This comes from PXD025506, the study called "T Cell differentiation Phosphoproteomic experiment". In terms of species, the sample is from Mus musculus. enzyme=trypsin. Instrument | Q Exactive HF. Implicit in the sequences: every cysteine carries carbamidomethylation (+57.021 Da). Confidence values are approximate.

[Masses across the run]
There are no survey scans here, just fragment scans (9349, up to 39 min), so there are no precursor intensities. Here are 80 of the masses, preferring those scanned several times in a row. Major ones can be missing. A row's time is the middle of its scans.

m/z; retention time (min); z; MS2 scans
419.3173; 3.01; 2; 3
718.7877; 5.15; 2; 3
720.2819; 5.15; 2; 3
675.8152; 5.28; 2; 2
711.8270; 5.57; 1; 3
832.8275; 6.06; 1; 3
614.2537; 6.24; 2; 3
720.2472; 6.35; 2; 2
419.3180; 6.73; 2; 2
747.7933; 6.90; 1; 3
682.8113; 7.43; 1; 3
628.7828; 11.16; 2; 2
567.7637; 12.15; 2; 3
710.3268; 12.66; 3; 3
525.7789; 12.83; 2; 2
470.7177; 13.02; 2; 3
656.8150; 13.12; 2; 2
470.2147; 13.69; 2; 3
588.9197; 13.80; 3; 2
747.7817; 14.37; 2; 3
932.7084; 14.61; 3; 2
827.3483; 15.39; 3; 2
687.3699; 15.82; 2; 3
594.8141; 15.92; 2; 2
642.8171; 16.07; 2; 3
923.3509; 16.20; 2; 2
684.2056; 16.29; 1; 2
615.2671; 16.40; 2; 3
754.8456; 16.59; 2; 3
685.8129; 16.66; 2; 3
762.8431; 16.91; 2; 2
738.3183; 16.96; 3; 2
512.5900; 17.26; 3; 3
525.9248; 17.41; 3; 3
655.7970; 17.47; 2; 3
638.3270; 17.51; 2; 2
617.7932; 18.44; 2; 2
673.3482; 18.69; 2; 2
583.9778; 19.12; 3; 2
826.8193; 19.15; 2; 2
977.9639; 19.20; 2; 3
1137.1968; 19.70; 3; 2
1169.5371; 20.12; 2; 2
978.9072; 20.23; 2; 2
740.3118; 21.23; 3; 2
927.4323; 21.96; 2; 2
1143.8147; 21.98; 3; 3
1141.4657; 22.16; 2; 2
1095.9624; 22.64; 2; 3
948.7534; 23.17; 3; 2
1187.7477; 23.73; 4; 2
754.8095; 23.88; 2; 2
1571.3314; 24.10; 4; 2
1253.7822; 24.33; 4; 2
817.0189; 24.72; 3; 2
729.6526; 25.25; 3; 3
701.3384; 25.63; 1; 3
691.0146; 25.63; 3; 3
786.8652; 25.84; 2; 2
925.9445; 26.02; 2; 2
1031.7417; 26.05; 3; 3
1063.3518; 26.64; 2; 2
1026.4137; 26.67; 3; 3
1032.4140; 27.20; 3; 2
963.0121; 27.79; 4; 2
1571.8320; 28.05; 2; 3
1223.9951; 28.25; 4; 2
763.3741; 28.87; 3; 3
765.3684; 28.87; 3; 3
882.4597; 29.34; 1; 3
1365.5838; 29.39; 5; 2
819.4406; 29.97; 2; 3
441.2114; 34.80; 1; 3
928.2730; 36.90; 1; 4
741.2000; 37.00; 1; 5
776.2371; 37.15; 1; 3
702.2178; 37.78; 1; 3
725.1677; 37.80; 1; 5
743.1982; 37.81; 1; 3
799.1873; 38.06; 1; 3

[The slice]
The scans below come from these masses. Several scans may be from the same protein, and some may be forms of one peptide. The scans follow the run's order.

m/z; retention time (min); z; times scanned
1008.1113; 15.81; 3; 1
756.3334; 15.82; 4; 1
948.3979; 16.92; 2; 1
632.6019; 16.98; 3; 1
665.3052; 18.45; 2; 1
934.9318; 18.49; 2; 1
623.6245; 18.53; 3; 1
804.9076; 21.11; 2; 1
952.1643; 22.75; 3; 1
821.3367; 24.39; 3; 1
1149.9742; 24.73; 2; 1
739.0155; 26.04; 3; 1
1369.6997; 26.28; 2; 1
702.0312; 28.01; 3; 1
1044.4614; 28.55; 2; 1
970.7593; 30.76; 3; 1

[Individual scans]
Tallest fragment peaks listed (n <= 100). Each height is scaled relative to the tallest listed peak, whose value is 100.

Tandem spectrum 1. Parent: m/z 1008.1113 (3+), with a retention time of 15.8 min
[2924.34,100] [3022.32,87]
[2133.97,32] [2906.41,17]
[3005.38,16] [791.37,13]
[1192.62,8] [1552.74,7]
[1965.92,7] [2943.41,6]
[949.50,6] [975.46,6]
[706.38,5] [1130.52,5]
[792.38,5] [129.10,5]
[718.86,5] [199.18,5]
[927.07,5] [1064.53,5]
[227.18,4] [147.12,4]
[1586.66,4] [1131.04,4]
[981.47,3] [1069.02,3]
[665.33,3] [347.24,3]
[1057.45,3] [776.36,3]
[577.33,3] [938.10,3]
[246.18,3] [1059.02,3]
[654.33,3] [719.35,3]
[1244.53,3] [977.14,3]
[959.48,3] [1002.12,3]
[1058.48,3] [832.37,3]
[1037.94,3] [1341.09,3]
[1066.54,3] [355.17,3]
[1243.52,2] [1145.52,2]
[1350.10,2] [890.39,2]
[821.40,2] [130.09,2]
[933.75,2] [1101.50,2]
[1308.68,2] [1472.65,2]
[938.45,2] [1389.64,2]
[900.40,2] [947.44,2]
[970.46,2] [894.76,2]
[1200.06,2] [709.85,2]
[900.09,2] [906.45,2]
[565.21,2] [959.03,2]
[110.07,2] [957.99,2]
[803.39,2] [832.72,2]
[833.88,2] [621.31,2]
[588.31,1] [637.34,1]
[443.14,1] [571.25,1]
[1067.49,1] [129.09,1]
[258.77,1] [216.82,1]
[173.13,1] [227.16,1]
Ions assigned: 2133.97 [y19], 791.37 [b8-H3PO4], 1192.62 [y10], 1965.92 [y17], 949.50 [y8], 975.46 [precursor-H3PO4(3+)], 706.38 [y6], 1130.52 [y21-H3PO4(2+)], 129.10 [y1-H2O], 718.86 [y12(2+)], 199.18 [a2], 1064.53 [y9], 227.18 [b2], 147.12 [y1], 1586.66 [b15], 665.33 [b6], 347.24 [y3], 1057.45 [b10], 776.36 [y13(2+)], 577.33 [y5], 246.18 [y2], 654.33 [y11(2+)], 1244.53 [b12 isotope], 959.48 [b10-H3PO4], 1002.12 [precursor-H2O(3+)], 1058.48 [y19-H2O(2+)], 355.17 [internal PAGE], 1243.52 [b12], 1145.52 [b12-H3PO4], 821.40 [y7], 130.09 [y1-NH3], 1101.50 [b20(2+)], 1389.64 [b26-H3PO4(2+)], 709.85 [y12-H2O(2+)], 110.07 [H immonium], 803.39 [y7-H2O], 833.88 [y14(2+)], 588.31 [y10-NH3(2+)], 637.34 [a6], 1067.49 [y19(2+)]
Best match: ILEGDHGS(ph)PAGEIDDEDKDKDETETVK, probability 99%
Protein: Pericentriolar material 1 protein (Pcm1, Q9R0L6)

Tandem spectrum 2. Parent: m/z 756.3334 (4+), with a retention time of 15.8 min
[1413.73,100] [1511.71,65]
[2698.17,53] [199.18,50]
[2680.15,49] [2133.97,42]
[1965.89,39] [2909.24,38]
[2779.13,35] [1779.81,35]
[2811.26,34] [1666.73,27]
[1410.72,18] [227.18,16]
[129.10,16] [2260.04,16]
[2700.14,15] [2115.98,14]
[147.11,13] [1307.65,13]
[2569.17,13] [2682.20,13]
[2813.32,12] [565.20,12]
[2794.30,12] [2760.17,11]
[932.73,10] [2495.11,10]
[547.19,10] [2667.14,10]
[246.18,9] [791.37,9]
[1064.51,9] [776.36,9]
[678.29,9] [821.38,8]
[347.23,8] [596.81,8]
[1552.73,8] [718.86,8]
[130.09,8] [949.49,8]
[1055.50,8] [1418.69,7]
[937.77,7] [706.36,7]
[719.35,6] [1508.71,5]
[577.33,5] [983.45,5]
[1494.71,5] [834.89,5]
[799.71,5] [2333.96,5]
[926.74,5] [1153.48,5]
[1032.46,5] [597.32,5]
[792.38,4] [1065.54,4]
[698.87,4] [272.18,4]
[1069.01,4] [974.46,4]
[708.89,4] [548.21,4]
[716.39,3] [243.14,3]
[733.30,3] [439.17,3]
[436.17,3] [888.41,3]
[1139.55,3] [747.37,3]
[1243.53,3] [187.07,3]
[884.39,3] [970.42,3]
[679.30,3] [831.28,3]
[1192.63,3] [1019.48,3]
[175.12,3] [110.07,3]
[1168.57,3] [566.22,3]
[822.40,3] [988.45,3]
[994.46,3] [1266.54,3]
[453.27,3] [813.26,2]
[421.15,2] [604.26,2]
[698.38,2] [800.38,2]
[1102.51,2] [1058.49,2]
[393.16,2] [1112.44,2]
The same neutral mass as scan 1, in a different charge state and at about the same time. Shared peaks include that scan's y6, y7, y8, y9, y10, y13(2+), y17 and y19.
Ions assigned: 2698.17 [y25-H3PO4], 199.18 [a2], 2133.97 [y19], 1965.89 [y17], 2909.24 [y26], 2779.13 [y25-NH3], 1779.81 [y15], 2811.26 [y26-H3PO4], 1666.73 [y14], 227.18 [b2], 129.10 [y1-H2O], 2260.04 [y21-H3PO4], 2115.98 [y19-H2O], 147.11 [y1], 1307.65 [y11], 2569.17 [y24-H3PO4], 2760.17 [b25-NH3], 932.73 [y25(3+)], 2667.14 [y24], 246.18 [y2], 791.37 [b8-H3PO4], 1064.51 [y9], 776.36 [y13(2+)], 821.38 [y7], 347.23 [y3], 596.81 [y10(2+)], 130.09 [y1-NH3], 949.49 [y8], 1418.69 [y12-H2O], 706.36 [y6], 577.33 [y5], 983.45 [y17(2+)], 436.17 [b8-H2O(2+)], 1243.53 [b12], 187.07 [internal EG], 970.42 [y26(3+)], 1192.63 [y10], 110.07 [H immonium], 988.45 [b19-H3PO4(2+)], 1058.49 [y19-H2O(2+)]
Best match: ILEGDHGS(ph)PAGEIDDEDKDKDETETVK, probability 99%
Protein: Pericentriolar material 1 protein (Pcm1, Q9R0L6)

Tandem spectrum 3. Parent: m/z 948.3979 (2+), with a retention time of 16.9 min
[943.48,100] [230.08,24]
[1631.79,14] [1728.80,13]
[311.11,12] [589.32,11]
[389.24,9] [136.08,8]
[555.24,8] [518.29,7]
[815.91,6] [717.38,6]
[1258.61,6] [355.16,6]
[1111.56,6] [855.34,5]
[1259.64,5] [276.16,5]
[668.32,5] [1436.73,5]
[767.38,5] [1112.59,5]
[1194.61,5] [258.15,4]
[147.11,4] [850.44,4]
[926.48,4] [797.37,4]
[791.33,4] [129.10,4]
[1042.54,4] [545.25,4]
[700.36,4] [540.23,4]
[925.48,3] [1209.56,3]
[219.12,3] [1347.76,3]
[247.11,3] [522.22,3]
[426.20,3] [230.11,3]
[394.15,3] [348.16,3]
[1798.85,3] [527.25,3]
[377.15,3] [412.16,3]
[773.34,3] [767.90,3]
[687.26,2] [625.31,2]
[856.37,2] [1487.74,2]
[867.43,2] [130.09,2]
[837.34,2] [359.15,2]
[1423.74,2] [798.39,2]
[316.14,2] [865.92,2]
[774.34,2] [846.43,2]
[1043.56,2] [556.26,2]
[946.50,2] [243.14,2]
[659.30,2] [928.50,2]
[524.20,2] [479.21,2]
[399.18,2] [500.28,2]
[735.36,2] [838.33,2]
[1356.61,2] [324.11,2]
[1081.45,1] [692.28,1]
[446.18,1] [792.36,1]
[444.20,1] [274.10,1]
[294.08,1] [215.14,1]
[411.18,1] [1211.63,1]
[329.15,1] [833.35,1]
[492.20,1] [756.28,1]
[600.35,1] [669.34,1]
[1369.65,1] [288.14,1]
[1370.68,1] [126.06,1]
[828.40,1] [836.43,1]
Ions assigned: 943.48 [y8], 311.11 [b2], 589.32 [y5], 389.24 [y3], 136.08 [Y immonium], 555.24 [internal PEQAE], 518.29 [y4], 717.38 [y6], 1258.61 [y11-H3PO4], 355.16 [internal PEQ], 1111.56 [y10-H3PO4], 855.34 [b7-H3PO4], 276.16 [y2], 258.15 [y2-H2O], 147.11 [y1], 129.10 [y1-H2O], 1042.54 [y9], 700.36 [y6-NH3], 540.23 [b4], 925.48 [y8-H2O], 1209.56 [y10], 247.11 [b2-CH4SO], 426.20 [internal PEQA], 230.11 [internal TQ], 394.15 [b3-H2O], 377.15 [internal M(ox)TQ], 412.16 [b3], 687.26 [b5], 1487.74 [y13-H3PO4], 130.09 [y1-NH3], 846.43 [y7], 500.28 [y4-H2O], 1081.45 [b9-H3PO4], 756.28 [b6-H3PO4], 828.40 [y7-H2O]
Best match: YM(ox)TQM(ox)S(ph)VPEQAELEK, probability 99%
Protein: Pericentriolar material 1 protein (Pcm1, Q9R0L6)

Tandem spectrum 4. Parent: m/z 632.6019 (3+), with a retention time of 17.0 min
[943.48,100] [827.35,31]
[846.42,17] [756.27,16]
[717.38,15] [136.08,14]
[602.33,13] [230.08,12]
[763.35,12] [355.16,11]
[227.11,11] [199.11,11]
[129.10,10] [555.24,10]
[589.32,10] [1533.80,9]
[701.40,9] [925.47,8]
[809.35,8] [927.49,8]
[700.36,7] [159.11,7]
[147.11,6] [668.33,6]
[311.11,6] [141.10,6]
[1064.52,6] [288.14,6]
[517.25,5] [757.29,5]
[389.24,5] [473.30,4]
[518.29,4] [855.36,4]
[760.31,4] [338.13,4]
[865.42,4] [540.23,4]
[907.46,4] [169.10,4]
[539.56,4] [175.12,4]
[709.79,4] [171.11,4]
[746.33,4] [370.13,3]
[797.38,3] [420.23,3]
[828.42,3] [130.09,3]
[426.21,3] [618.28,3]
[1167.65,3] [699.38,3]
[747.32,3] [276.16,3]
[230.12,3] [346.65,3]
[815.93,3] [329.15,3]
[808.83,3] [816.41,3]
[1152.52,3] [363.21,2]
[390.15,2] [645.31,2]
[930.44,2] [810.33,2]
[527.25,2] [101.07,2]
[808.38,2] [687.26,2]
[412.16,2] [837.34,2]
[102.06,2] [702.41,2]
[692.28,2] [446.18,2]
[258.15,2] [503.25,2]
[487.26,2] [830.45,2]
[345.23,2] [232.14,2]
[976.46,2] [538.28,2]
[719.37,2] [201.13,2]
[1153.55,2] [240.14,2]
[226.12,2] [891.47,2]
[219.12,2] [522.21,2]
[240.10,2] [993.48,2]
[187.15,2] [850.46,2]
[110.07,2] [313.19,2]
Same neutral mass as scan 3, at another charge and at about the same time. Shared peaks include scan 3's y1, y2, y3, y4, y5, y6, y7 and y8.
Ions assigned: 943.48 [y8], 846.42 [y7], 756.27 [b6-H3PO4], 717.38 [y6], 136.08 [Y immonium], 355.16 [internal PEQ], 129.10 [y1-H2O], 555.24 [internal PEQAE], 589.32 [y5], 925.47 [y8-H2O], 700.36 [y6-NH3], 147.11 [y1], 668.33 [internal PEQAEL], 311.11 [b2], 389.24 [y3], 518.29 [y4], 855.36 [b7-H3PO4], 540.23 [b4], 828.42 [y7-H2O], 130.09 [y1-NH3], 699.38 [y6-H2O], 276.16 [y2], 687.26 [b5], 412.16 [b3], 102.06 [E immonium], 258.15 [y2-H2O], 522.21 [b4-H2O]
Best match: YM(ox)TQM(ox)S(ph)VPEQAELEK, probability 98%
Protein: Pericentriolar material 1 protein (Pcm1, Q9R0L6)

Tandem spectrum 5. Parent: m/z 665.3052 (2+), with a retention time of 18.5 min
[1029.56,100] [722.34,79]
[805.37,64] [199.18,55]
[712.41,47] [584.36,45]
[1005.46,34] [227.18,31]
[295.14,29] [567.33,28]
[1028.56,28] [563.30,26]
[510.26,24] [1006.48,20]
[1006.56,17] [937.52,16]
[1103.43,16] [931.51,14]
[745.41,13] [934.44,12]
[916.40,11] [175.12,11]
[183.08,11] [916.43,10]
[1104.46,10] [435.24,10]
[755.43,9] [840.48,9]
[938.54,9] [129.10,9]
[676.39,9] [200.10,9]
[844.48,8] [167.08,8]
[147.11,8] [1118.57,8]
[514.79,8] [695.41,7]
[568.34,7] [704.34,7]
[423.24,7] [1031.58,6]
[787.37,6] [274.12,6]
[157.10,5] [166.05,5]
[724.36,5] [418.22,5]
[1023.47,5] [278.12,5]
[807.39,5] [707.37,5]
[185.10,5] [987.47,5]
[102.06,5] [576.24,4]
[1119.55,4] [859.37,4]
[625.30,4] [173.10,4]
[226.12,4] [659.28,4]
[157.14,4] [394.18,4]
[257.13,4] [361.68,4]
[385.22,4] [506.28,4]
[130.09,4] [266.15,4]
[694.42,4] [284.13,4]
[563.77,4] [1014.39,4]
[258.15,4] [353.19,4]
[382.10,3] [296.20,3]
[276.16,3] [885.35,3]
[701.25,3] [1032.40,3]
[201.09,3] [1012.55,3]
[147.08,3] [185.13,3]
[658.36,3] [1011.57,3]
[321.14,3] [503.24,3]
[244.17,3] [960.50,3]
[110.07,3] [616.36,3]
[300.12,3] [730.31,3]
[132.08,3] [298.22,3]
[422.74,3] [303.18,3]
Ions assigned: 722.34 [y6], 805.37 [y7-H3PO4], 199.18 [a2], 1005.46 [y9-H3PO4], 227.18 [b2], 510.26 [y4], 1103.43 [y9], 934.44 [y8-H3PO4], 129.10 [y1-H2O], 147.11 [y1], 1118.57 [y10-H3PO4], 704.34 [y6-H2O], 423.24 [y3], 102.06 [E immonium], 625.30 [y5], 361.68 [y6(2+)], 130.09 [y1-NH3], 1014.39 [y8-H2O], 258.15 [y2-H2O], 382.10 [internal AET(ph)], 276.16 [y2], 885.35 [y7-H2O], 1032.40 [y8], 503.24 [y9-H3PO4(2+)], 300.12 [internal PDS], 298.22 [b3]
Best match: ILAET(ph)PDSFEK, probability 99%
Protein: Nuclear pore complex protein Nup88 (Nup88, Q8CEC0)

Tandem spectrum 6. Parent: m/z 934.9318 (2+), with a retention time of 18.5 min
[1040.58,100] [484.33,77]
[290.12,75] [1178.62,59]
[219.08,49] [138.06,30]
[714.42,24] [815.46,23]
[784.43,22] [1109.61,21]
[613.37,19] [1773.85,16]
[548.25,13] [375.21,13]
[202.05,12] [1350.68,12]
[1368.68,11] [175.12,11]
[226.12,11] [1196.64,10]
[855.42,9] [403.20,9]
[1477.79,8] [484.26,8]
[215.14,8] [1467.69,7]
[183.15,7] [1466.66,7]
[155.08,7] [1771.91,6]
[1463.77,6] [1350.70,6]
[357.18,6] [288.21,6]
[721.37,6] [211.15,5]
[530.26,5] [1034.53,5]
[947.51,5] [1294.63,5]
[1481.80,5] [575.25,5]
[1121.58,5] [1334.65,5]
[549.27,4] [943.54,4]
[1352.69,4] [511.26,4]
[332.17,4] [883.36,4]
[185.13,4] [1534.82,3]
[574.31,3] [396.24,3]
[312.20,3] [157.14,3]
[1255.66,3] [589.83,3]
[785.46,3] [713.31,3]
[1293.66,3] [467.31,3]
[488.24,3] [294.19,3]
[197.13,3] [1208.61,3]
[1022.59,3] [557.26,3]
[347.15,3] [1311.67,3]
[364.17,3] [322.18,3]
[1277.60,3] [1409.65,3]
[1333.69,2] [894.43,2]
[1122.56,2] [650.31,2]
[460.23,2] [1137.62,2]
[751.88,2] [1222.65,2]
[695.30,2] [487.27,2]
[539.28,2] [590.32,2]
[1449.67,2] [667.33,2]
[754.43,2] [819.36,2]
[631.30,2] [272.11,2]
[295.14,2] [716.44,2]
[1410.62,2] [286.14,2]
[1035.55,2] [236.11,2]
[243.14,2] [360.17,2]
Ions assigned: 1040.58 [y9], 484.33 [y4], 290.12 [b3], 219.08 [b2], 714.42 [y6], 815.46 [y7], 1109.61 [y10-H3PO4], 613.37 [y5], 375.21 [a4], 1368.68 [y13-H3PO4], 175.12 [y1], 1196.64 [y11-H3PO4], 403.20 [b4], 1466.66 [y13], 357.18 [internal ALGD], 288.21 [y2], 575.25 [b6], 185.13 [internal AL], 557.26 [internal PQTTE], 1311.67 [y12-H3PO4], 1277.60 [y11-NH3], 1409.65 [y12], 272.11 [b3-H2O]
Best match: AM(ox)ALGDSS(ph)PQTTEPVLR, probability 95%
Protein: Z-DNA-binding protein 1 (Zbp1, Q9QY24)

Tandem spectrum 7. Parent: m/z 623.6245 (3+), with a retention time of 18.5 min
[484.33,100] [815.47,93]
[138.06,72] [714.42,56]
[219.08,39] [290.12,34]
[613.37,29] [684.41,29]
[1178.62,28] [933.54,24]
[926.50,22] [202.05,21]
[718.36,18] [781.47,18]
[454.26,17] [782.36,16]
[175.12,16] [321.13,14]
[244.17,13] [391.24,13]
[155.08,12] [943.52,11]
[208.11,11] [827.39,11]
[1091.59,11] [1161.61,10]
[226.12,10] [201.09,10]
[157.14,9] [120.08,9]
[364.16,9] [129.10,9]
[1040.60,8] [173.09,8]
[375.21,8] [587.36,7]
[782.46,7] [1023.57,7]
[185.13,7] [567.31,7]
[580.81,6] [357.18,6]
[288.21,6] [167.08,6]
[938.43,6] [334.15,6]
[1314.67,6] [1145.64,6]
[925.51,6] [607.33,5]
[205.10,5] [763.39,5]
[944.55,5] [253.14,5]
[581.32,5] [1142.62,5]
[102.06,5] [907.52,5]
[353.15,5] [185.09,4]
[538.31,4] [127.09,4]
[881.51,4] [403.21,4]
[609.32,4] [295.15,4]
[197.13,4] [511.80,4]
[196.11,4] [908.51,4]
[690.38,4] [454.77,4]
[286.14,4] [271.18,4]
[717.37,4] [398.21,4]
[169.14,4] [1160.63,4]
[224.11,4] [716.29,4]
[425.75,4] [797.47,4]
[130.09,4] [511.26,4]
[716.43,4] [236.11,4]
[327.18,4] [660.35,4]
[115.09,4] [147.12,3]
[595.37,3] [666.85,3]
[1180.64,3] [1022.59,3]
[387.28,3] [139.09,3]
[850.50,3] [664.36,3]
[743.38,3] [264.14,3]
Same neutral mass as scan 6, in a different charge state and at about the same time. Recurring here: scan 6's b2, b3, y1, y4, y5, y6 and y7.
Ions assigned: 484.33 [y4], 815.47 [y7], 714.42 [y6], 219.08 [b2], 290.12 [b3], 613.37 [y5], 926.50 [y8-NH3], 175.12 [y1], 155.08 [b2-CH4SO], 943.52 [y8], 226.12 [b3-CH4SO], 357.18 [internal ALGD], 925.51 [y8-H2O], 102.06 [E immonium], 286.14 [internal LGD]
Best match: AM(ox)ALGDSS(ph)PQTTEPVLR, probability 55% / AM(ox)ALGDS(ph)SPQTTEPVLR, probability 45%
Positional isomers that this scan does not fully resolve.
Protein: Z-DNA-binding protein 1 (Zbp1, Q9QY24)

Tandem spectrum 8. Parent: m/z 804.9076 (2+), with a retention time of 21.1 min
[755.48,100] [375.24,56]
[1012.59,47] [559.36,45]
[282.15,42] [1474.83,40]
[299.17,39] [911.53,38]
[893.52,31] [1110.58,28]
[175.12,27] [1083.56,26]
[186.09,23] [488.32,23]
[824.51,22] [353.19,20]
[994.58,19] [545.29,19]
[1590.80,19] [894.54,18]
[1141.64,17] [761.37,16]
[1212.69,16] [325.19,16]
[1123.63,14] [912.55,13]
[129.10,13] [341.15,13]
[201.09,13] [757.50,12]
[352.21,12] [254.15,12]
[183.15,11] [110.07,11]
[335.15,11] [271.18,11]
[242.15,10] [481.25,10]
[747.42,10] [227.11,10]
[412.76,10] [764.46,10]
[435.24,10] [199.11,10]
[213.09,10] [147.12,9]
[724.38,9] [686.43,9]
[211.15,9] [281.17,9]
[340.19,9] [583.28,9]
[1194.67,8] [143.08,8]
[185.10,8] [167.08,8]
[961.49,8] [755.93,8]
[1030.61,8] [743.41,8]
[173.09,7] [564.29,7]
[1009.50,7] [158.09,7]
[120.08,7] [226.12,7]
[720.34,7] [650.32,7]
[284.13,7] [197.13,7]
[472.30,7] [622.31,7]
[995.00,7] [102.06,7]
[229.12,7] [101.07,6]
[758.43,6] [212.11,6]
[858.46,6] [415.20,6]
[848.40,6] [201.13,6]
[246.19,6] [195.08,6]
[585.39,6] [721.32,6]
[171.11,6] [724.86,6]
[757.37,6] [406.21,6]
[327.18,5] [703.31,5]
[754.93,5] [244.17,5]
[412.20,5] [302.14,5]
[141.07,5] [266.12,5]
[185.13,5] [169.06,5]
Ions assigned: 755.48 [y7], 375.24 [y3], 1012.59 [y10-H3PO4], 559.36 [y5], 282.15 [b3-NH3], 299.17 [b3], 911.53 [y9-H3PO4], 175.12 [y1], 186.09 [b2], 488.32 [y4], 824.51 [y8-H3PO4], 1141.64 [y11-H3PO4], 271.18 [a3], 412.76 [y8-H3PO4(2+)], 281.17 [b3-H2O], 755.93 [precursor-H3PO4(2+)], 1009.50 [y9], 158.09 [a2], 102.06 [E immonium], 101.07 [a1], 169.06 [b2-NH3]
Best match: QGLAETSS(ph)PVAISLR, probability 98%
Protein: Pericentriolar material 1 protein (Pcm1, Q9R0L6)

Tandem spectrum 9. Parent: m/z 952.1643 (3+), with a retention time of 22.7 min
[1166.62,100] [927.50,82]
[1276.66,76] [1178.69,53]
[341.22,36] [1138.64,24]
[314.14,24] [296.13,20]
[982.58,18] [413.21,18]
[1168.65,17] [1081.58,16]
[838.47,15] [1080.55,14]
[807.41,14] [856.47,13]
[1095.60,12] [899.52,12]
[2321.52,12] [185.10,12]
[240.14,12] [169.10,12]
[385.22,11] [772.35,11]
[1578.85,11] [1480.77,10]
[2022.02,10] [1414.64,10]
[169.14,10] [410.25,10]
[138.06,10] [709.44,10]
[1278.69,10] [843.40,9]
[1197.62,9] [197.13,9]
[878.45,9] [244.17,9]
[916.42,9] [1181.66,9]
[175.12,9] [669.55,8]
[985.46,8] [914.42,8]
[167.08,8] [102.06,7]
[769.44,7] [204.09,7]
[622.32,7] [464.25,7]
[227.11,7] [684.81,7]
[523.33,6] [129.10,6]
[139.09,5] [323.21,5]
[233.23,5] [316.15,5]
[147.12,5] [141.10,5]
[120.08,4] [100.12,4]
Ions assigned: 1166.62 [b11], 927.50 [b8], 1276.66 [y12], 1178.69 [y12-H3PO4], 341.22 [y3], 1138.64 [a11], 314.14 [internal PSE], 982.58 [y10-H3PO4], 838.47 [b7-H2O], 1080.55 [y10], 807.41 [y7], 856.47 [b7], 1095.60 [b10], 185.10 [internal PS], 240.14 [internal APA], 169.10 [internal AP], 385.22 [b6(2+)], 1578.85 [b15], 169.14 [internal VP-CO], 410.25 [y4-H3PO4], 709.44 [y7-H3PO4], 197.13 [internal VP], 878.45 [y8], 244.17 [y2], 167.08 [internal PS-H2O], 102.06 [E immonium], 769.44 [b6], 464.25 [b8(2+)], 523.33 [y5-H3PO4], 129.10 [y1-H2O], 316.15 [internal SEV], 147.12 [y1], 141.10 [internal AP-CO]
Best match: LREELQSAPAAPSEVPVTTAVSLS(ph)PPK, probability 98%
Protein: 40S small subunit processome assembly factor 1 (Fsaf1, Q8CIL4)

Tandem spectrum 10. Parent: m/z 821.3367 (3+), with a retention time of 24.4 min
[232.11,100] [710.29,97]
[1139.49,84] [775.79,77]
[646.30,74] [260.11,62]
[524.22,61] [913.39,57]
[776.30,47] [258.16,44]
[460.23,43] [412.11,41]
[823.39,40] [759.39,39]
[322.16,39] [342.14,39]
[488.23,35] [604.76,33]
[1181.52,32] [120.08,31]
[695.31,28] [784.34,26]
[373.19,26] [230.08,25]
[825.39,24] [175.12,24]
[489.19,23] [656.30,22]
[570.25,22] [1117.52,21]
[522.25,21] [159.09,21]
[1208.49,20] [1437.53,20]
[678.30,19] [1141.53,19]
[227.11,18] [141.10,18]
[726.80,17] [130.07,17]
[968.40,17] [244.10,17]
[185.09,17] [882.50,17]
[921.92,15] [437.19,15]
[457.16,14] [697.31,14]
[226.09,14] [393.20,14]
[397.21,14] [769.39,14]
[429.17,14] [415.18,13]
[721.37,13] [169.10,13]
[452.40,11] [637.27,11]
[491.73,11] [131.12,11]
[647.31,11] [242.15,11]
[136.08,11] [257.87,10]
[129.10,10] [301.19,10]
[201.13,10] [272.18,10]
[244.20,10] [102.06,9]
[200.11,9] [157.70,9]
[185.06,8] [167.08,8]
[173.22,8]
Ions assigned: 232.11 [a2], 710.29 [y5], 646.30 [y5-CH4SO], 260.11 [b2], 524.22 [y4], 258.16 [y2-CH4SO], 460.23 [a4], 823.39 [y6], 322.16 [y2], 488.23 [b4], 1181.52 [y9], 373.19 [b3], 175.12 [y1], 159.09 [W immonium], 437.19 [y3], 457.16 [internal DPED], 102.06 [E immonium]
Best match: CVIDPEDSS(ph)VVDNELWSDM(ox)R, probability 50% / CVIDPEDS(ph)SVVDNELWSDM(ox)R, probability 35%
Positional isomers that this scan does not fully resolve.
Protein: Pericentriolar material 1 protein (Pcm1, Q9R0L6)

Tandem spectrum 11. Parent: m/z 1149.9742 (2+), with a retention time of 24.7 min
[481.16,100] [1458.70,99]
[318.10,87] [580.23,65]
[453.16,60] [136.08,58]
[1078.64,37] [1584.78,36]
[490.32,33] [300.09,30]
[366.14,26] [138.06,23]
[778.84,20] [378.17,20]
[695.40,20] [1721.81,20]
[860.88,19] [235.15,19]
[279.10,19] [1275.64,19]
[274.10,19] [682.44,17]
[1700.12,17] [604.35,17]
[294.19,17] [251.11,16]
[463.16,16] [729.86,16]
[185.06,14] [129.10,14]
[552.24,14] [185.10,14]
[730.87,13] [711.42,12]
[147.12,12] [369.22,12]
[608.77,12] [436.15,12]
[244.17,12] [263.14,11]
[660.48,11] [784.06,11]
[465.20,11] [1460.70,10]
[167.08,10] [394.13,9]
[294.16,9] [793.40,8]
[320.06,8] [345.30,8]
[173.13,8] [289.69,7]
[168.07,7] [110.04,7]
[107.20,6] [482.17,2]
Ions assigned: 481.16 [b4], 1458.70 [y13-H3PO4], 318.10 [b3], 580.23 [b5], 136.08 [Y immonium], 490.32 [y4], 300.09 [b3-H2O], 778.84 [y13(2+)], 378.17 [internal DYV], 235.15 [internal YV-CO], 279.10 [internal DY], 604.35 [y5], 294.19 [y2], 251.11 [internal DY-CO], 463.16 [b4-H2O], 729.86 [y13-H3PO4(2+)], 185.06 [b2-H2O], 129.10 [y1-H2O], 552.24 [a5], 185.10 [internal PS], 147.12 [y1], 263.14 [internal YV], 465.20 [internal SDYV], 167.08 [internal PS-H2O]
Best match: DSDYVYPSLES(ph)DEDNPVFK, probability 75% / DSDYVYPS(ph)LESDEDNPVFK, probability 15%
Positional isomers that this scan does not fully resolve.
Protein: Lysine-specific demethylase PHF2 (Phf2, Q9WTU0)

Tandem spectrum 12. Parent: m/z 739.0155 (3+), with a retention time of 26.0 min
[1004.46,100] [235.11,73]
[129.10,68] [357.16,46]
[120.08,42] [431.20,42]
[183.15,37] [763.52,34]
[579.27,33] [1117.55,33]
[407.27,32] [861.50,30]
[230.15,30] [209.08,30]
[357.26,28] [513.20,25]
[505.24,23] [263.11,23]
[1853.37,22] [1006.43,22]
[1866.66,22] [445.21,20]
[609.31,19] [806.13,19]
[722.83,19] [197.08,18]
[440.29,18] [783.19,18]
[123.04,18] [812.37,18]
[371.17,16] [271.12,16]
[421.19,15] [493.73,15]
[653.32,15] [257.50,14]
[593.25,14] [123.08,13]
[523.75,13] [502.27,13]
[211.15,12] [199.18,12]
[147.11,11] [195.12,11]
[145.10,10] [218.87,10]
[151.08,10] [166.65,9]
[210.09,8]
Ions assigned: -
Best match: unidentified

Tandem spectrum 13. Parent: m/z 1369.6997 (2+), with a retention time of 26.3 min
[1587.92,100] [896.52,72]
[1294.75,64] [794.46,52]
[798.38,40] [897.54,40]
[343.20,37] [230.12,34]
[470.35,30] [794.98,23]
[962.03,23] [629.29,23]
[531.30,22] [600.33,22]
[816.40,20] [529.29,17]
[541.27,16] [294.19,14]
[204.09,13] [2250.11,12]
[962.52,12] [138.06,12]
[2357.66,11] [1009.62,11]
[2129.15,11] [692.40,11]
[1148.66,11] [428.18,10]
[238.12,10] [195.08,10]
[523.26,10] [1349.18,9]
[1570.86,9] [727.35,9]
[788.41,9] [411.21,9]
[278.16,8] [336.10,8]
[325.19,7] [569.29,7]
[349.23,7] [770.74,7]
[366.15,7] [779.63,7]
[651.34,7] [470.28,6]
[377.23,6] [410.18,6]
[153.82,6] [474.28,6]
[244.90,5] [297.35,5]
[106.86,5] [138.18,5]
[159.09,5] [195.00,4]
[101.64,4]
Ions assigned: 1587.92 [y15], 896.52 [y8], 1294.75 [y12], 794.46 [y15(2+)], 798.38 [b7-H2O], 343.20 [b3], 230.12 [b2], 470.35 [y4], 816.40 [b7], 529.29 [b4], 1009.62 [y9], 1570.86 [y15-NH3], 325.19 [b3-H2O], 159.09 [W immonium]
Best match: TQLWASEPGT(ph)PPVPTSLPSQNPILK, probability 75% / TQLWAS(ph)EPGTPPVPTSLPSQNPILK, probability 15%
Positional isomers that this scan does not fully resolve.
Protein: Serrate RNA effector molecule homolog (Srrt, Q99MR6)

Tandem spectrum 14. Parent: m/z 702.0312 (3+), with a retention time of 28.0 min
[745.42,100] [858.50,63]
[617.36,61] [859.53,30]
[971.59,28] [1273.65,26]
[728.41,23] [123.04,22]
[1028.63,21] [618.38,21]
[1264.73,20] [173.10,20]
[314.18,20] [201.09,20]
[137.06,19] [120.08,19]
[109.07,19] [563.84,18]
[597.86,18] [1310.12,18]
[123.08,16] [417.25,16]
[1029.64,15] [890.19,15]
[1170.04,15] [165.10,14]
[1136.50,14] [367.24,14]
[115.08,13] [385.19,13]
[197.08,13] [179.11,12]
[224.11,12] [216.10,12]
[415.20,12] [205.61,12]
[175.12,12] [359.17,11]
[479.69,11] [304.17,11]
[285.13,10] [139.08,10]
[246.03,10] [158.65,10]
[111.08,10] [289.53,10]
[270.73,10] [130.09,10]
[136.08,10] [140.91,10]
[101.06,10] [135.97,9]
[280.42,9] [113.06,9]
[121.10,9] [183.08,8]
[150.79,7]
Ions assigned: 745.42 [y6], 858.50 [y7], 617.36 [y5], 971.59 [y8], 728.41 [y6-NH3], 1028.63 [y9], 173.10 [a2], 314.18 [b3], 201.09 [b2], 597.86 [y11-H3PO4(2+)], 417.25 [y3], 175.12 [y1], 304.17 [y2], 183.08 [b2-H2O]
Best match: EALVSQPSS(ph)PGLLQSLLER, probability 90% / EALVSQPS(ph)SPGLLQSLLER, probability 5%
Positional isomers that this scan does not fully resolve.
Protein: Lysine-specific demethylase 5C (Kdm5c, P41230)

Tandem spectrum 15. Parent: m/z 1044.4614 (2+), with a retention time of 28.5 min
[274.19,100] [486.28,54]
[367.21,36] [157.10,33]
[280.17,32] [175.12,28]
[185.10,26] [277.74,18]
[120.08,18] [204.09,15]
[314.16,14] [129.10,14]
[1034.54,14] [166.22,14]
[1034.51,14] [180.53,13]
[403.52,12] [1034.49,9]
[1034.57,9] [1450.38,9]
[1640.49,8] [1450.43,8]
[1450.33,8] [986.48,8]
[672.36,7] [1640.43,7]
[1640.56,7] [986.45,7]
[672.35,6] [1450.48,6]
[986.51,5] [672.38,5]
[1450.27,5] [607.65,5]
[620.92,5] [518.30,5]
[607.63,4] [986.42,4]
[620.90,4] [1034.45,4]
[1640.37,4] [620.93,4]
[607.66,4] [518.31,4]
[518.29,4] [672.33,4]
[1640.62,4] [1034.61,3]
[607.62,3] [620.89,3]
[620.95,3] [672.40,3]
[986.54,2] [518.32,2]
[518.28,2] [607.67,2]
Ions assigned: 274.19 [y2], 486.28 [y4], 367.21 [b4-H3PO4], 157.10 [a2], 280.17 [b3-H2O], 175.12 [y1], 185.10 [b2], 120.08 [F immonium], 1034.51 [y8], 672.35 [y5]
Best match: SPLS(ph)PFDTETFNWPDVR, probability 70% / S(ph)PLSPFDTETFNWPDVR, probability 15% / SPLSPFDT(ph)ETFNWPDVR, probability 5%
Positional isomers that this scan does not fully resolve.
Protein: Pleckstrin homology domain-containing family G member 3 (Plekhg3, Q4VAC9)

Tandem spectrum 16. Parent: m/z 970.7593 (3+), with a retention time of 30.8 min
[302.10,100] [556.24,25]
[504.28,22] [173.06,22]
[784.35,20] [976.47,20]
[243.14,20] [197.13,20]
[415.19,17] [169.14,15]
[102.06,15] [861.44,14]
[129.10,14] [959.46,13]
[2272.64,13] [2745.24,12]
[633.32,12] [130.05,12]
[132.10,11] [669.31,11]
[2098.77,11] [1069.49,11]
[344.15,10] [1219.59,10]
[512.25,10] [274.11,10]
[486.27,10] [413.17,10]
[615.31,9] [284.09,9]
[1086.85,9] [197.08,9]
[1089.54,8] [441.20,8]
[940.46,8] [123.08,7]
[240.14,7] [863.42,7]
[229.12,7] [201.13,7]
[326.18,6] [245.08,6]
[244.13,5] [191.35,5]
Ions assigned: 302.10 [b3], 504.28 [y4], 173.06 [b2], 976.47 [y8], 243.14 [y2-H2O], 415.19 [b4], 102.06 [E immonium], 861.44 [y7], 633.32 [y5], 132.10 [y1], 669.31 [internal PVEDDI], 344.15 [internal VED], 512.25 [b5], 274.11 [a3], 486.27 [y4-H2O], 615.31 [y5-H2O], 284.09 [b3-H2O], 1089.54 [y9], 441.20 [internal PVED], 326.18 [internal PVE]
Best match: DGELPVEDDIDLS(ph)DVELDDLEKDEL, probability 90%
Protein: Protein disulfide-isomerase A6 (Pdia6, Q922R8)

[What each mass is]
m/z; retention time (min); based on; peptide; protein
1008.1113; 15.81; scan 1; ILEGDHGS(ph)PAGEIDDEDKDKDETETVK; Pcm1
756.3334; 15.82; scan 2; ILEGDHGS(ph)PAGEIDDEDKDKDETETVK; Pcm1
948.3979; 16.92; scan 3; YM(ox)TQM(ox)S(ph)VPEQAELEK; Pcm1
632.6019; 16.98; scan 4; YM(ox)TQM(ox)S(ph)VPEQAELEK; Pcm1
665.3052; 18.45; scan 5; ILAET(ph)PDSFEK; Nup88
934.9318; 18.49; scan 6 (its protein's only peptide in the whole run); AM(ox)ALGDSS(ph)PQTTEPVLR; Zbp1 (rests on one peptide)
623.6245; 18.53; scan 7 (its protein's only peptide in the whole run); AM(ox)ALGDSS(ph)PQTTEPVLR (site uncertain); Zbp1 (rests on one peptide)
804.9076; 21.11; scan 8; QGLAETSS(ph)PVAISLR; Pcm1
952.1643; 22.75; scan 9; LREELQSAPAAPSEVPVTTAVSLS(ph)PPK; Fsaf1
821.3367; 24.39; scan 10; CVIDPEDSS(ph)VVDNELWSDM(ox)R (site uncertain); Pcm1
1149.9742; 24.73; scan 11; DSDYVYPSLES(ph)DEDNPVFK (site uncertain); Phf2
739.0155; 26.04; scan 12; unlabelled; -
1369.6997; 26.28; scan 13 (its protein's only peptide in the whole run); TQLWASEPGT(ph)PPVPTSLPSQNPILK (site uncertain); Srrt (rests on one peptide)
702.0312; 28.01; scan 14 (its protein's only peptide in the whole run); EALVSQPSS(ph)PGLLQSLLER (site uncertain); Kdm5c (rests on one peptide)
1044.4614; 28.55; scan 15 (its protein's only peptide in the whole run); SPLS(ph)PFDTETFNWPDVR (site uncertain); Plekhg3 (rests on one peptide)
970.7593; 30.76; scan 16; DGELPVEDDIDLS(ph)DVELDDLEKDEL; Pdia6

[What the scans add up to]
- Scans 1, 2, 3, 4, 8 and 10: 4 peptides of Pericentriolar material 1 protein (Pcm1, Q9R0L6). These scans cover residues 88-102, 806-825, 852-866 and 1722-1748 of its 2025 residues.